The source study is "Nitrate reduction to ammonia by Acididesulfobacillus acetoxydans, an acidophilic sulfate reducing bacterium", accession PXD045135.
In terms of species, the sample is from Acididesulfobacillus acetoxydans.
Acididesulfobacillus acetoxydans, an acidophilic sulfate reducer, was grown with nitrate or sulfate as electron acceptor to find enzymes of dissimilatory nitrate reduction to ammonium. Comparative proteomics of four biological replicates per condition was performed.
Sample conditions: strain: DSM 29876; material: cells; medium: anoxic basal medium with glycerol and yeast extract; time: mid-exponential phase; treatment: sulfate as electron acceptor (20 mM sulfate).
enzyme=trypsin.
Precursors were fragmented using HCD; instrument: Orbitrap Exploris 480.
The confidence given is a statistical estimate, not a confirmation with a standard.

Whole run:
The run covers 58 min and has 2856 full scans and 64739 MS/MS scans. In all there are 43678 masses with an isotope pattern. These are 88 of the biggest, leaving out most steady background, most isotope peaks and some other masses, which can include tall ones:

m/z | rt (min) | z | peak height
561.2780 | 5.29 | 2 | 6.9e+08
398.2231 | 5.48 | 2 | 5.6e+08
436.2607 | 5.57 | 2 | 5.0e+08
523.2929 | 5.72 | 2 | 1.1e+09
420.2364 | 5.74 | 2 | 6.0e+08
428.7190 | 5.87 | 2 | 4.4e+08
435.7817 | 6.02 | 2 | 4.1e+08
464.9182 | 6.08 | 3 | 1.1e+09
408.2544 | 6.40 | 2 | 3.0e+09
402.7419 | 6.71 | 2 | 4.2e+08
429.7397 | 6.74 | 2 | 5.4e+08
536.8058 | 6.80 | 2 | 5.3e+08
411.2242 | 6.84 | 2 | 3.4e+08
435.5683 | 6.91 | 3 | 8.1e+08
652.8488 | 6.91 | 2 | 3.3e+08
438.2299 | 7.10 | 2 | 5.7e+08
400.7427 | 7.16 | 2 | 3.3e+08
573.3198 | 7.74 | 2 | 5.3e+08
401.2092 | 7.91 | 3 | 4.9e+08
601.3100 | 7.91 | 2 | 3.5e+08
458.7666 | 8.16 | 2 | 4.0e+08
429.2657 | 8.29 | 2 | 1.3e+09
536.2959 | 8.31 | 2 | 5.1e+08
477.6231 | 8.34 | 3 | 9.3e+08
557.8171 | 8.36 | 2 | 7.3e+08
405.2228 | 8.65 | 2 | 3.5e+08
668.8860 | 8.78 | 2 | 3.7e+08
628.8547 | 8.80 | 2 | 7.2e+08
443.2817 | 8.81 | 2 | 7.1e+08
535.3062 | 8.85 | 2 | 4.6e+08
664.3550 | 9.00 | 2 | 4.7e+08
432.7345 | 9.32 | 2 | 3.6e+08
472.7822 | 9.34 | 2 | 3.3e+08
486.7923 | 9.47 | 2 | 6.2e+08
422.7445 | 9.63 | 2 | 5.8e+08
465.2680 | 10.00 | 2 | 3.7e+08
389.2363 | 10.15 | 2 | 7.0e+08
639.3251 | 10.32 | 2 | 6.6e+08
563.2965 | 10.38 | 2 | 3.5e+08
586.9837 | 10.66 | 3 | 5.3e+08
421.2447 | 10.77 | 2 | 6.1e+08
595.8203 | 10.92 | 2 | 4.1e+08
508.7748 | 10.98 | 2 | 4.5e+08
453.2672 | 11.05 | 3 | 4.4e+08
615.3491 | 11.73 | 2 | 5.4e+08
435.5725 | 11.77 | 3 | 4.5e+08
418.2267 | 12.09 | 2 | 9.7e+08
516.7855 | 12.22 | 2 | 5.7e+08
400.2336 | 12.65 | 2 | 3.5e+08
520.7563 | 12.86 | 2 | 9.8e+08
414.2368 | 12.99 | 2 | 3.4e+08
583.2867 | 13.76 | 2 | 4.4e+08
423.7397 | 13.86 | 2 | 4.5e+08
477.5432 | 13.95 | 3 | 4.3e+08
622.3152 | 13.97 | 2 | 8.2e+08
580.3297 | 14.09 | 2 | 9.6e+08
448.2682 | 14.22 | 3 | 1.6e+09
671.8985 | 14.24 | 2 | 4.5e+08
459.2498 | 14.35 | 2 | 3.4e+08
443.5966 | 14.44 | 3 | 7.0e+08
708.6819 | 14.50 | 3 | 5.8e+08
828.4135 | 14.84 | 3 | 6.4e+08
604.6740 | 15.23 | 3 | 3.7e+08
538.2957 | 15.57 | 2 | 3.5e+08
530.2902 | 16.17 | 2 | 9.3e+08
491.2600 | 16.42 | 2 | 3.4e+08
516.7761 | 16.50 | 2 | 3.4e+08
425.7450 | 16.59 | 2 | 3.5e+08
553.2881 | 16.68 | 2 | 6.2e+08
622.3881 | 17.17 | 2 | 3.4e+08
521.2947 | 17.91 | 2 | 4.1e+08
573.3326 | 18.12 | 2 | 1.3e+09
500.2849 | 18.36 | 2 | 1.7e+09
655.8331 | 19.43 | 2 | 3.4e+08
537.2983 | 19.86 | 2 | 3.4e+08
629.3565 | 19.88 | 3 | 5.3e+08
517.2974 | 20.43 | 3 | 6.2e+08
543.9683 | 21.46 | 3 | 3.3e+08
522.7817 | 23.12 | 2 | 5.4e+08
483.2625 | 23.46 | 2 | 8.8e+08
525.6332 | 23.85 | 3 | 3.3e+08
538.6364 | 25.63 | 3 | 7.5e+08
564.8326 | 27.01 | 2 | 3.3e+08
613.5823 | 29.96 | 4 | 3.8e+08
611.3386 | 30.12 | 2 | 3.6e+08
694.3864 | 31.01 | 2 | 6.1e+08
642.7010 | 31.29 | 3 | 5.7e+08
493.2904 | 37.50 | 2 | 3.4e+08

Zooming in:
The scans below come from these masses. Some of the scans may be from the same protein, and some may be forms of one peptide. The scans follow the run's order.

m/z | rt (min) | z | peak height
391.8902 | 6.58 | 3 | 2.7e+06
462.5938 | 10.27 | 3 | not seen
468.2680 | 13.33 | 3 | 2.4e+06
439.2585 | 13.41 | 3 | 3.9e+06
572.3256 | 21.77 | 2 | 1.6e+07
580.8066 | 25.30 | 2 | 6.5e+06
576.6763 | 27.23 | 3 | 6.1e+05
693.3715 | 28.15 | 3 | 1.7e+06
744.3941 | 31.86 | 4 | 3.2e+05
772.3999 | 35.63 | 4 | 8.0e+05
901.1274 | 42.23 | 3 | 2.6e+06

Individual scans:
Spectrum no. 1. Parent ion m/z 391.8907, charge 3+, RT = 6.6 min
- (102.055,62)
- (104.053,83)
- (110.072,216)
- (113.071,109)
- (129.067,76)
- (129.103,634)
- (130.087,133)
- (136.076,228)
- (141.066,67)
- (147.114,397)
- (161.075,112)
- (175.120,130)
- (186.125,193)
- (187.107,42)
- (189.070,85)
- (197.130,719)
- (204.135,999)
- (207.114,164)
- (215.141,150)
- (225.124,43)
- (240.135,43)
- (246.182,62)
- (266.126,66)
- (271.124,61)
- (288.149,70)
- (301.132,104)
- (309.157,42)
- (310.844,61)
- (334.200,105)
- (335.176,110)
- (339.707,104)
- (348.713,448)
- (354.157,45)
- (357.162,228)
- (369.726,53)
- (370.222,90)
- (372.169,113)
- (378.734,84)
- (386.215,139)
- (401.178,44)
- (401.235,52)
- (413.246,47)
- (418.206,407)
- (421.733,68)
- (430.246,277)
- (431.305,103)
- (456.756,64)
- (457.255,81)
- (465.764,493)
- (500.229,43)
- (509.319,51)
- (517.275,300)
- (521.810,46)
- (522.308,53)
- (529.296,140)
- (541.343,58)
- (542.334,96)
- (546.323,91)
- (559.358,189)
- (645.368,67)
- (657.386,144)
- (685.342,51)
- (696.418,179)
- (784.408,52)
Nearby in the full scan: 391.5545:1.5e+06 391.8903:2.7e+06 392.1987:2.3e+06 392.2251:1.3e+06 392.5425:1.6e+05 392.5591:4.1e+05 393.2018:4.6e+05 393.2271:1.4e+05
What each peak is: [(102.06, "immonium E"), (104.05, "immonium M"), (175.12, "y(1)"), (271.12, "b(2)-NH3"), (288.15, "b(2)"), (369.73, "b(6)-H2O^2+"), (370.22, "b(6)-NH3^2+"), (378.73, "b(6)^2+"), (386.22, "p-NH3^3+"), (401.18, "y(3)-NH3"), (401.24, "b(3)"), (418.21, "y(3)"), (517.28, "y(4)"), (521.81, "y(8)^2+"), (522.31, "y(8)^2+ 13C"), (529.30, "b(4)"), (645.37, "y(5)"), (657.39, "b(5)")]
Candidate: MRIQKVNER (99%)
Protein: Negative regulator of genetic competence (DEACI_0239, A0A8S0Y094)

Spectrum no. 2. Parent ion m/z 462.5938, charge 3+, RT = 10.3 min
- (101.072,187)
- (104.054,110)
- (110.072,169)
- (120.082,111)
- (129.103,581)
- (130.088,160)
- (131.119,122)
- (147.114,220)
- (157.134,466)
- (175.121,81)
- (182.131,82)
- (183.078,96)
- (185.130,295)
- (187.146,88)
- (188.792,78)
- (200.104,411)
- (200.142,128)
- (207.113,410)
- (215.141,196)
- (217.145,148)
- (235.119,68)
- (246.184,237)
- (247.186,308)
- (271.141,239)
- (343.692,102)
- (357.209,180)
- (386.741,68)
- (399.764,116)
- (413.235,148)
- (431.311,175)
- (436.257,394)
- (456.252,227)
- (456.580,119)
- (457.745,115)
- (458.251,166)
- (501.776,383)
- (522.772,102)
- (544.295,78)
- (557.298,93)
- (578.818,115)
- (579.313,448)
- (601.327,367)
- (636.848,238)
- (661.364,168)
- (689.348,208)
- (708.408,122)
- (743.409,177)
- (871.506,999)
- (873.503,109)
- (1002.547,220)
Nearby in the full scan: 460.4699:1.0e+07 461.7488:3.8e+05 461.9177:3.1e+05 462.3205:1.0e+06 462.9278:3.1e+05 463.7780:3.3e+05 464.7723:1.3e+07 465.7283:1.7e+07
What each peak is: [(101.07, "immonium Q"), (104.05, "immonium M"), (129.10, "y(1)-H2O"), (130.09, "y(1)-NH3"), (147.11, "y(1)"), (157.13, "a(2)"), (185.13, "b(2)"), (200.10, "internal AQ"), (271.14, "internal AAQ"), (431.31, "y(3)"), (436.26, "y(7)^2+"), (501.78, "y(8)^2+"), (557.30, "y(9)-NH3^2+"), (601.33, "y(10)^2+"), (636.85, "y(11)^2+"), (661.36, "y(5)"), (871.51, "y(7)"), (1002.55, "y(8)")]
Candidate: LAAQMPLDDKRK (99%)
Protein: Dephospho-CoA kinase (coaE, A0A8S0W443)

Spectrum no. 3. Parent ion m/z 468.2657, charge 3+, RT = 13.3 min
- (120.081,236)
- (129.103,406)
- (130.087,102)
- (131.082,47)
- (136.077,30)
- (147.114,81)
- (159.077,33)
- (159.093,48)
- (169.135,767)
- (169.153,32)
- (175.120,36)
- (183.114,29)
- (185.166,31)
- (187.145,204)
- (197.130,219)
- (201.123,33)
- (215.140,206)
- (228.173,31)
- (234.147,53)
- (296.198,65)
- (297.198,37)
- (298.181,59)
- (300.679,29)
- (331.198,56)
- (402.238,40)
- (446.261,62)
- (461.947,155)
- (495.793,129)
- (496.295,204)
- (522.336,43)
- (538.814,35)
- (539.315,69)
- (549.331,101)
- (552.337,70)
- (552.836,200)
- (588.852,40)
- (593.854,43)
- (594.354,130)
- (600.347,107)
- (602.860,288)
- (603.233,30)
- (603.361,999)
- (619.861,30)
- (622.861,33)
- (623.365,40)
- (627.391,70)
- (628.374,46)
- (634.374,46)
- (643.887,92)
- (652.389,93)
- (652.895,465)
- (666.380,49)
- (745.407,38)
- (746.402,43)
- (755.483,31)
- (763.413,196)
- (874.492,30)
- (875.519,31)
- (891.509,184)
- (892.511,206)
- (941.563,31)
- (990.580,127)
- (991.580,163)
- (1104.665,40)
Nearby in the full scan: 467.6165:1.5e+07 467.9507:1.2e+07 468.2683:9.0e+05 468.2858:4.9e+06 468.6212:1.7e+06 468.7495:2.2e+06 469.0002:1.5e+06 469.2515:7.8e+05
What each peak is: [(120.08, "immonium F"), (131.08, "a(2)"), (159.08, "b(2)"), (159.09, "immonium W"), (234.15, "y(2)"), (402.24, "y(4)"), (549.33, "y(10)^2+"), (622.86, "y(11)^2+"), (623.37, "y(11)^2+ 13C"), (627.39, "y(6)"), (666.38, "y(12)^2+"), (755.48, "y(7)"), (941.56, "y(8)")]
Candidate: ASFGVWKPKPAKS (90%)
Protein: Negative regulator of genetic competence (DEACI_0239, A0A8S0Y094)
Another precursor seems to contribute: PVTLVKERFPSK (3+, m/z 467.62): y(1) 147.11, b(2) 197.13, y(3) 331.20, y(5) 634.37, y(6) 763.41, y(7) 891.51, y(8) 990.58

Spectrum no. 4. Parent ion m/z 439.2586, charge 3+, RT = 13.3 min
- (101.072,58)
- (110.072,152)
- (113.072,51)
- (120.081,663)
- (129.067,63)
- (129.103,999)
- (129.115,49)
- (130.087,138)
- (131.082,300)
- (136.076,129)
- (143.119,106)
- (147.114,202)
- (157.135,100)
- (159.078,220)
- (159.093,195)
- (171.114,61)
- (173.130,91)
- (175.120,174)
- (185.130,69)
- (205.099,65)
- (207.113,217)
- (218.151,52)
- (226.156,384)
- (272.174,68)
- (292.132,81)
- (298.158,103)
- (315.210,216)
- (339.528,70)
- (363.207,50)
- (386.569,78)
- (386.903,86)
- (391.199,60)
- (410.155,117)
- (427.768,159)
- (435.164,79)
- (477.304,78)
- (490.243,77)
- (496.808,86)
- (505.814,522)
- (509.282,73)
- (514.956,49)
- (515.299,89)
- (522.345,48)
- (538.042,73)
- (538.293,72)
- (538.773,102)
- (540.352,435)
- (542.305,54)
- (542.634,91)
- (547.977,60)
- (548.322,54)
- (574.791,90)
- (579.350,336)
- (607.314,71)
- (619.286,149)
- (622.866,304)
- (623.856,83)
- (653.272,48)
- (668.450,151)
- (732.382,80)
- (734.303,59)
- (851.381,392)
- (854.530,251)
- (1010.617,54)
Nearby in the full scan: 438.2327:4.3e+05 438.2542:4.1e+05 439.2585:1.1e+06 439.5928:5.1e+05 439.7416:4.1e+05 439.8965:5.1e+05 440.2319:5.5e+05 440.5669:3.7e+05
Against scan 3, this peptide measures about 87.02 Da lighter. The peaks in common include scan 3's b(2). Shifted by that mass, divided by the ion's charge: that scan's y(7) to 668.45 (y(6) here), y(8) to 854.53 (y(7) here), y(10)^2+ to 505.81 (y(9)^2+ here), y(11)^2+ to 579.35 (y(10)^2+ here), y(12)^2+ to 622.87 (y(11)^2+ here).
What each peak is: [(120.08, "immonium F"), (129.10, "y(1)-H2O"), (130.09, "y(1)-NH3"), (131.08, "a(2)"), (147.11, "y(1)"), (159.08, "b(2)"), (159.09, "immonium W"), (205.10, "internal FG"), (218.15, "y(2)"), (226.16, "internal KP"), (292.13, "internal SFG"), (386.57, "y(10)^3+"), (386.90, "y(10)^3+ 13C"), (391.20, "internal SFGV"), (427.77, "y(7)^2+"), (477.30, "y(8)^2+"), (505.81, "y(9)^2+"), (540.35, "y(5)"), (579.35, "y(10)^2+"), (622.87, "y(11)^2+"), (668.45, "y(6)"), (854.53, "y(7)"), (1010.62, "y(9)")]
Candidate: ASFGVWKPKPAK (99%)
Protein: Negative regulator of genetic competence (DEACI_0239, A0A8S0Y094)

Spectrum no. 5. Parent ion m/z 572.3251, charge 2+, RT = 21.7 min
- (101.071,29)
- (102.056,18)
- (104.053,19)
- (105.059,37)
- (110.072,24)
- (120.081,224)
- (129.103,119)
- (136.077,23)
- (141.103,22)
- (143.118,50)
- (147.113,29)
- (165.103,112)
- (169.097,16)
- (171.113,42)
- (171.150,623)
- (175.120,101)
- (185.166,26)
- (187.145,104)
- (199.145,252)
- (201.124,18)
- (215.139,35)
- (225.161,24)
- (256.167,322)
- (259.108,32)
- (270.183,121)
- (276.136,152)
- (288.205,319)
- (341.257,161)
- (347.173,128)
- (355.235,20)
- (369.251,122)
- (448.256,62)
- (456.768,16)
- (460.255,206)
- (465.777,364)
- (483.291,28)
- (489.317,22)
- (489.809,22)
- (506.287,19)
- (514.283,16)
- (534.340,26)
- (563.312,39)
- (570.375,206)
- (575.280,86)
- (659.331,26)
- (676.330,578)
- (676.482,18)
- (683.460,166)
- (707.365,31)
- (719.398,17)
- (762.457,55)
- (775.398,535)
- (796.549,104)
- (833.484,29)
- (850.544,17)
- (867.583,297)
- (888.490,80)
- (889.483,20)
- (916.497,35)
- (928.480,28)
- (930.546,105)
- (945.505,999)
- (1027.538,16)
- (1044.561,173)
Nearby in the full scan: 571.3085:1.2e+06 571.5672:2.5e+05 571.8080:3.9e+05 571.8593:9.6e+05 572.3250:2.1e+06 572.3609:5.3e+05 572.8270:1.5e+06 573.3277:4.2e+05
What each peak is: [(143.12, "internal GL-CO"), (171.11, "internal GL"), (171.15, "a(2)"), (175.12, "y(1)"), (199.15, "b(2)"), (201.12, "internal VT"), (256.17, "b(3)"), (270.18, "internal VGL"), (288.21, "y(2)"), (341.26, "a(4)"), (369.25, "b(4)"), (460.26, "y(4)"), (575.28, "y(5)"), (676.33, "y(6)"), (775.40, "y(7)"), (888.49, "y(8)"), (928.48, "y(9)-NH3"), (945.51, "y(9)"), (1027.54, "y(10)-NH3")]
Candidate: VVGLVTDGDLR (99%)
Protein: CBS domain protein (DEACI_0430, A0A8S0WVR3)

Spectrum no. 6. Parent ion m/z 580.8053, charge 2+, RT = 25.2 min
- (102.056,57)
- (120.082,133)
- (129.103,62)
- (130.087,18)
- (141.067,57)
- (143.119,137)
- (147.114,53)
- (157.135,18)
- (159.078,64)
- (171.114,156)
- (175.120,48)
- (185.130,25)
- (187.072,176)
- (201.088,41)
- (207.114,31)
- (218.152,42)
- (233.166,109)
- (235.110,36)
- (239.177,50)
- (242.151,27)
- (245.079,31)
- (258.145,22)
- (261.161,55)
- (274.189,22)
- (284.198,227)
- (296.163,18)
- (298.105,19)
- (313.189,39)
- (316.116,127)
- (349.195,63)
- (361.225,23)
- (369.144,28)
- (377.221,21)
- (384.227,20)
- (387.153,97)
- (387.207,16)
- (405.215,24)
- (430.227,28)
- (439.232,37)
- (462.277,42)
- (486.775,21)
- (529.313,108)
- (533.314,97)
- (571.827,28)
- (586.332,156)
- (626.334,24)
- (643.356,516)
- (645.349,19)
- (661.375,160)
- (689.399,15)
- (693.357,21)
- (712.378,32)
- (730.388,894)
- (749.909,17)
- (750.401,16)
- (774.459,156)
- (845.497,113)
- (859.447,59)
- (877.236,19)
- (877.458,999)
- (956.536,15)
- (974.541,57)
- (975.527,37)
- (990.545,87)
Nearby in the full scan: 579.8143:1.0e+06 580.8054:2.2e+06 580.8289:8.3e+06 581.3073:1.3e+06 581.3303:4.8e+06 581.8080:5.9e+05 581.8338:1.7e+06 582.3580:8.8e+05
What each peak is: [(102.06, "immonium E"), (129.10, "y(1)-H2O"), (130.09, "y(1)-NH3"), (147.11, "y(1)"), (159.08, "a(2)"), (187.07, "b(2)"), (218.15, "y(2)"), (298.11, "b(3)-H2O"), (313.19, "internal AIQ"), (316.12, "b(3)"), (349.20, "y(3)"), (369.14, "b(4)-H2O"), (384.23, "internal AIQA"), (387.15, "b(4)"), (387.21, "internal ALMA"), (462.28, "y(4)"), (533.31, "y(5)"), (661.38, "y(6)"), (774.46, "y(7)"), (845.50, "y(8)"), (956.54, "y(9)-H2O"), (974.54, "y(9)")]
Candidate: ADEAIQALMAK (99%)
Protein: CBS domain protein (DEACI_0430, A0A8S0WVR3)
Another precursor seems to contribute: GLIFSGGPASVR (2+, m/z 580.83): b(2) 171.11, y(1) 175.12, y(2) 274.19, b(3) 284.20, y(5) 529.31, y(6) 586.33, y(7) 643.36, y(8) 730.39, y(9) 877.46, y(10) 990.55

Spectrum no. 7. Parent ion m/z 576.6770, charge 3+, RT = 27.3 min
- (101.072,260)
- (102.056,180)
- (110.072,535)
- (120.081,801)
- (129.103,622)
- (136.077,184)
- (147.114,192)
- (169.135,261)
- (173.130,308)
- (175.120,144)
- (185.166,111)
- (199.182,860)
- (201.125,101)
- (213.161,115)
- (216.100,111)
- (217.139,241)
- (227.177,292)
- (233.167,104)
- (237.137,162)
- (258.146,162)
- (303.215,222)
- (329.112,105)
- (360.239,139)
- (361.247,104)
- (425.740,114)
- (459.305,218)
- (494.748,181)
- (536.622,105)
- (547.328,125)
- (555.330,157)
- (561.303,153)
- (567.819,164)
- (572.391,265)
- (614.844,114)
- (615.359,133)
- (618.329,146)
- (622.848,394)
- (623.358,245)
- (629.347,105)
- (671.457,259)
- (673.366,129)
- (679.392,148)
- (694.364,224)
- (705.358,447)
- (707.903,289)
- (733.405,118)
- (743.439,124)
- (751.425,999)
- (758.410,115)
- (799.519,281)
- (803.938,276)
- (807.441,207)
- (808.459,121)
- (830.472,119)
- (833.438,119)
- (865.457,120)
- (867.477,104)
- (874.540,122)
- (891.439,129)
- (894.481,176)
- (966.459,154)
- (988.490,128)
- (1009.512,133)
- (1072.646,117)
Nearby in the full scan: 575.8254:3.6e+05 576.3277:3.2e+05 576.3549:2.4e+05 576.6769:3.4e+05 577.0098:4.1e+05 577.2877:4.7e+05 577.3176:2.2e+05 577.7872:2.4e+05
What each peak is: [(101.07, "immonium Q"), (129.10, "y(1)-H2O"), (147.11, "y(1)"), (199.18, "a(2)"), (227.18, "b(2)"), (258.15, "internal LSG"), (303.22, "y(2)"), (360.24, "y(3)"), (459.31, "y(4)"), (572.39, "y(5)"), (622.85, "y(12)^2+"), (671.46, "y(6)"), (679.39, "y(13)^2+"), (707.90, "y(14)^2+"), (751.43, "y(15)^2+"), (799.52, "y(7)"), (1072.65, "y(10)")]
Candidate: LLSGLGDSSVQVLVGRK (99%)
Protein: ParB-like nuclease domain protein (DEACI_0442, A0A8S0VVM7)
Another precursor seems to contribute: GSDSIM[+15.9949]WTLK (2+, m/z 577.29): y(3) 361.25, y(4) 547.33, y(5) 694.36, y(6) 807.44, y(7) 894.48, y(8) 1009.51

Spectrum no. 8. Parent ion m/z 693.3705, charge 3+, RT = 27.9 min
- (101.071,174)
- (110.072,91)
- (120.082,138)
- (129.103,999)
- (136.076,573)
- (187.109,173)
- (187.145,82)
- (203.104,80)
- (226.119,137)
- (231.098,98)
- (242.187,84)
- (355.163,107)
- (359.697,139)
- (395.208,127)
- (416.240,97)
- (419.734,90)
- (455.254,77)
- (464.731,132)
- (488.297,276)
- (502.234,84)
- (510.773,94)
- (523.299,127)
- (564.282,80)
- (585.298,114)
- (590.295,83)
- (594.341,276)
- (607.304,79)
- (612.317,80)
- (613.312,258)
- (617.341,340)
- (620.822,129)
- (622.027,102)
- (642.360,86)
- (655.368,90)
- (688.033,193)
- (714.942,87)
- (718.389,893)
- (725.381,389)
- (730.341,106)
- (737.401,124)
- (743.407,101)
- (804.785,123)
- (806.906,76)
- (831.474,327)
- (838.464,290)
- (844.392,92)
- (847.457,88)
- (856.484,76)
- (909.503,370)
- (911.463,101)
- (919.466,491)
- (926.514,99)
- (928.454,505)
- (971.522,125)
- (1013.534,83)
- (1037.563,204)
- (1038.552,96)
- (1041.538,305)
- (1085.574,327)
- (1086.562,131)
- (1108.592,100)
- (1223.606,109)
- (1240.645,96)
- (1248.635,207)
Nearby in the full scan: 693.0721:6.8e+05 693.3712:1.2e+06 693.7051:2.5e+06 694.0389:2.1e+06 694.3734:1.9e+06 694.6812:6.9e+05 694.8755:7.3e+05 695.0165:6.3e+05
What each peak is: [(101.07, "immonium Q"), (136.08, "immonium Y"), (395.21, "y(3)"), (419.73, "y(7)^2+"), (455.25, "y(8)^2+"), (464.73, "b(9)^2+"), (510.77, "y(9)-NH3^2+"), (523.30, "y(4)"), (585.30, "b(11)^2+"), (594.34, "y(5)"), (620.82, "b(12)^2+"), (725.38, "y(6)"), (838.46, "y(7)"), (909.50, "y(8)"), (928.45, "b(9)"), (1037.56, "y(9)"), (1041.54, "b(10)"), (1223.61, "b(12)-NH3"), (1240.65, "b(12)")]
Candidate: LNGTRADEAIQALMAKGYR (90%)
Protein: CBS domain protein (DEACI_0430, A0A8S0WVR3)
Another precursor seems to contribute: KLPQEFIDNYLTEGGARK (3+, m/z 693.71): b(2) 242.19, y(5) 488.30, y(6) 617.34, y(7) 718.39, y(8) 831.47, b(8) 971.52, b(9) 1085.57, b(10) 1248.64

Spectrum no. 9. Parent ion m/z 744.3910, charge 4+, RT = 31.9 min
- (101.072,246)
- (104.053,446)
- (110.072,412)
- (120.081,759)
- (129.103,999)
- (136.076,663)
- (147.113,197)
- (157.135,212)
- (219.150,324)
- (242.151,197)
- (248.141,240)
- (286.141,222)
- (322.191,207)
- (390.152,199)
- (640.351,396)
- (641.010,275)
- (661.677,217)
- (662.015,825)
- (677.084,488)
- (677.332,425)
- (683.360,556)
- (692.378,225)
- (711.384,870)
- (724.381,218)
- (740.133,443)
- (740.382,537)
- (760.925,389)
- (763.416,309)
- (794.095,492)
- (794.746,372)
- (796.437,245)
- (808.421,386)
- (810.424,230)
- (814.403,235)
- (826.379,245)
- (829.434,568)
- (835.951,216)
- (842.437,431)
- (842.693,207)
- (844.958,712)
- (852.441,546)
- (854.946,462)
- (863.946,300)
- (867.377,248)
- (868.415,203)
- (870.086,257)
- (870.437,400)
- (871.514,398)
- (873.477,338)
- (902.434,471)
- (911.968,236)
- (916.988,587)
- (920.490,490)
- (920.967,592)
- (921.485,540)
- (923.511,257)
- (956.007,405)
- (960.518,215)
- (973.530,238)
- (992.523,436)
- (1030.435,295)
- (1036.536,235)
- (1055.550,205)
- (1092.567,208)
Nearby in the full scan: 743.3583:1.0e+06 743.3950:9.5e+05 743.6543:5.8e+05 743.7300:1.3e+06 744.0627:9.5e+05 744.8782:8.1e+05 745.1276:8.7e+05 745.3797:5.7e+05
What each peak is: [(101.07, "a(1)"), (104.05, "immonium M"), (110.07, "immonium H"), (120.08, "immonium F"), (129.10, "y(1)-H2O"), (147.11, "y(1)"), (248.14, "a(2)"), (286.14, "internal STP"), (390.15, "b(3)-NH3"), (692.38, "y(5)"), (763.42, "y(6)"), (852.44, "y(15)^2+"), (911.97, "y(16)-H2O^2+"), (920.97, "y(16)^2+"), (960.52, "y(8)-NH3"), (1092.57, "y(9)")]
Candidate: QFMSTPVIMVHPNDTIADTIALM[+15.9949]REK (90%)
Protein: CBS domain protein (DEACI_0430, A0A8S0WVR3)

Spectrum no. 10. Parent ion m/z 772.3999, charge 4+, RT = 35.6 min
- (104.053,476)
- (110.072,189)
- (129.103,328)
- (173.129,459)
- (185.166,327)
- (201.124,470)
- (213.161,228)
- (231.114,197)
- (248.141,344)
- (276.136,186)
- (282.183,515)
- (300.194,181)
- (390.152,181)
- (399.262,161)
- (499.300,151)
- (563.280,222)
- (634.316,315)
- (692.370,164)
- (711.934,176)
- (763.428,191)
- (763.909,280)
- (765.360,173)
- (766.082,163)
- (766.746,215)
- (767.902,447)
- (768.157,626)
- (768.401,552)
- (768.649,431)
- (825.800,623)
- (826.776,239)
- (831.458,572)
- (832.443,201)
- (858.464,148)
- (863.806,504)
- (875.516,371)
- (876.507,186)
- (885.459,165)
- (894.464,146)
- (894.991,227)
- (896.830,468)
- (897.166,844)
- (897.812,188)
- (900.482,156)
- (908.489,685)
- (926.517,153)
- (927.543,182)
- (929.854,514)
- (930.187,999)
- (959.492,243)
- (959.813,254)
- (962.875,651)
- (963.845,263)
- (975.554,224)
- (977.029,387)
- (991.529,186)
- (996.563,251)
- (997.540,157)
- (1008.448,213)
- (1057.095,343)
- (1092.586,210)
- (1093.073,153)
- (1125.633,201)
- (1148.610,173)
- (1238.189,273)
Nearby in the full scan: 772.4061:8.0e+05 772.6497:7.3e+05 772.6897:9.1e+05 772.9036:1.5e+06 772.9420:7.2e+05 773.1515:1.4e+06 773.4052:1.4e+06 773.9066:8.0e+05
What each peak is: [(104.05, "immonium M"), (110.07, "immonium H"), (129.10, "y(1)-H2O"), (248.14, "a(2)"), (276.14, "b(2)"), (390.15, "b(3)-NH3"), (399.26, "internal TIAL"), (766.08, "y(20)^3+"), (767.90, "p-H2O^4+"), (768.16, "p-NH3^4+"), (768.40, "p-NH3^4+ 13C"), (768.65, "p-NH3^4+ 13C2"), (831.46, "y(22)^3+"), (875.52, "y(7)"), (908.49, "y(16)^2+"), (977.03, "y(17)^2+"), (1148.61, "y(20)^2+")]
Candidate: QFMSTPVIMVHPNDTIADTIALMREKK (60%); other (40%)
Protein: CBS domain protein (DEACI_0430, A0A8S0WVR3), if the peptide is right
Another precursor seems to contribute: IVVAYDKTGKPITTHDLEVDGAMAAWMR (4+, m/z 772.90): b(2) 213.16, y(4) 563.28, y(5) 634.32, y(6) 765.36, y(9) 1008.45

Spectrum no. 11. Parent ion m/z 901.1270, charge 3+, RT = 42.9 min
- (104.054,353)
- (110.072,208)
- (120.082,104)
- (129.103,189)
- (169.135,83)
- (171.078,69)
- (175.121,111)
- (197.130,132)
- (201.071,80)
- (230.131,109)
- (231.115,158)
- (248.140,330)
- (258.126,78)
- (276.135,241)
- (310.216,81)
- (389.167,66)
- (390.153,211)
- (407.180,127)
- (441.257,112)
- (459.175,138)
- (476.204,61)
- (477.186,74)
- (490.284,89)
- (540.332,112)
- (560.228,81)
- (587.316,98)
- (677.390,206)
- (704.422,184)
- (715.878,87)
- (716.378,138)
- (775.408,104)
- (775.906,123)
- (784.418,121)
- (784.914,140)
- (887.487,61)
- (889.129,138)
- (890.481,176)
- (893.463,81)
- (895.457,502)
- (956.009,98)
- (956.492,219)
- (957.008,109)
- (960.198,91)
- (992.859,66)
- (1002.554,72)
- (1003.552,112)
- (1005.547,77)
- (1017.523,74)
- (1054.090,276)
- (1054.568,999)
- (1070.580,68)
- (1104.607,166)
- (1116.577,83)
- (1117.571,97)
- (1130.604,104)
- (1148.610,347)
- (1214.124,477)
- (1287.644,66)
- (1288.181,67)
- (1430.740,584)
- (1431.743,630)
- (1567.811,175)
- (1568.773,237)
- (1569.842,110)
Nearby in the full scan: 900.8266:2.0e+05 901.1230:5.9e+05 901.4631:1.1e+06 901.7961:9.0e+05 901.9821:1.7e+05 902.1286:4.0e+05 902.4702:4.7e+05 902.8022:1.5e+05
What each peak is: [(104.05, "immonium M"), (110.07, "immonium H"), (120.08, "immonium F"), (169.14, "internal PV-CO"), (175.12, "y(1)"), (197.13, "internal PV"), (248.14, "a(2)"), (258.13, "b(2)-H2O"), (276.14, "b(2)"), (310.22, "internal PVI"), (389.17, "b(3)-H2O"), (390.15, "b(3)-NH3"), (407.18, "b(3)"), (441.26, "internal PVIM"), (476.20, "b(4)-H2O"), (477.19, "b(4)-NH3"), (490.28, "y(4)"), (677.39, "internal PVIMVH"), (704.42, "y(6)"), (715.88, "y(13)^2+"), (716.38, "y(13)^2+ 13C"), (775.41, "y(14)-H2O^2+"), (775.91, "y(14)-NH3^2+"), (784.42, "y(14)^2+"), (784.91, "y(14)^2+ 13C"), (890.48, "y(8)"), (895.46, "p-NH3^3+"), (956.01, "y(17)^2+"), (1003.55, "y(9)"), (1005.55, "y(18)^2+"), (1104.61, "y(10)"), (1116.58, "b(10)-H2O"), (1117.57, "b(10)-NH3"), (1430.74, "y(13)"), (1431.74, "y(13) 13C"), (1567.81, "y(14)")]
Candidate: QFMSTPVIMVHPNDTIADTIALMR (99%)
Protein: CBS domain protein (DEACI_0430, A0A8S0WVR3)

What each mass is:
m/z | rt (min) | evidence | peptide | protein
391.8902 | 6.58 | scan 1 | MRIQKVNER | Negative regulator of genetic competence (A0A8S0Y094)
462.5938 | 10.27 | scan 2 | LAAQMPLDDKRK | coaE
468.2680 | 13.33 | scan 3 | ASFGVWKPKPAKS | Negative regulator of genetic competence (A0A8S0Y094)
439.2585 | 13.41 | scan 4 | ASFGVWKPKPAK | Negative regulator of genetic competence (A0A8S0Y094)
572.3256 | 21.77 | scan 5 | VVGLVTDGDLR | CBS domain protein (A0A8S0WVR3)
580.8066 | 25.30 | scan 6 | ADEAIQALMAK | CBS domain protein (A0A8S0WVR3)
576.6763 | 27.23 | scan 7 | LLSGLGDSSVQVLVGRK | ParB-like nuclease domain protein (A0A8S0VVM7)
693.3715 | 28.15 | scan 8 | LNGTRADEAIQALMAKGYR | CBS domain protein (A0A8S0WVR3)
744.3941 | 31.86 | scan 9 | QFMSTPVIMVHPNDTIADTIALM[+15.9949]REK | CBS domain protein (A0A8S0WVR3)
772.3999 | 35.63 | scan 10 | QFMSTPVIMVHPNDTIADTIALMREKK (uncertain) | CBS domain protein (A0A8S0WVR3), if the peptide is right
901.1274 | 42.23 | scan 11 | QFMSTPVIMVHPNDTIADTIALMR | CBS domain protein (A0A8S0WVR3)

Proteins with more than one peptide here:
- Scans 1, 3 and 4: 3 peptides of Negative regulator of genetic competence (DEACI_0239, A0A8S0Y094). These scans cover residues 1-9 and 189-201 of its 201 residues.
- Scans 5, 6, 8, 9 and 11: 5 peptides of CBS domain protein (DEACI_0430, A0A8S0WVR3). These scans cover residues 5-30, 43-53 and 187-205 of its 207 residues. Scan 10 may belong here too.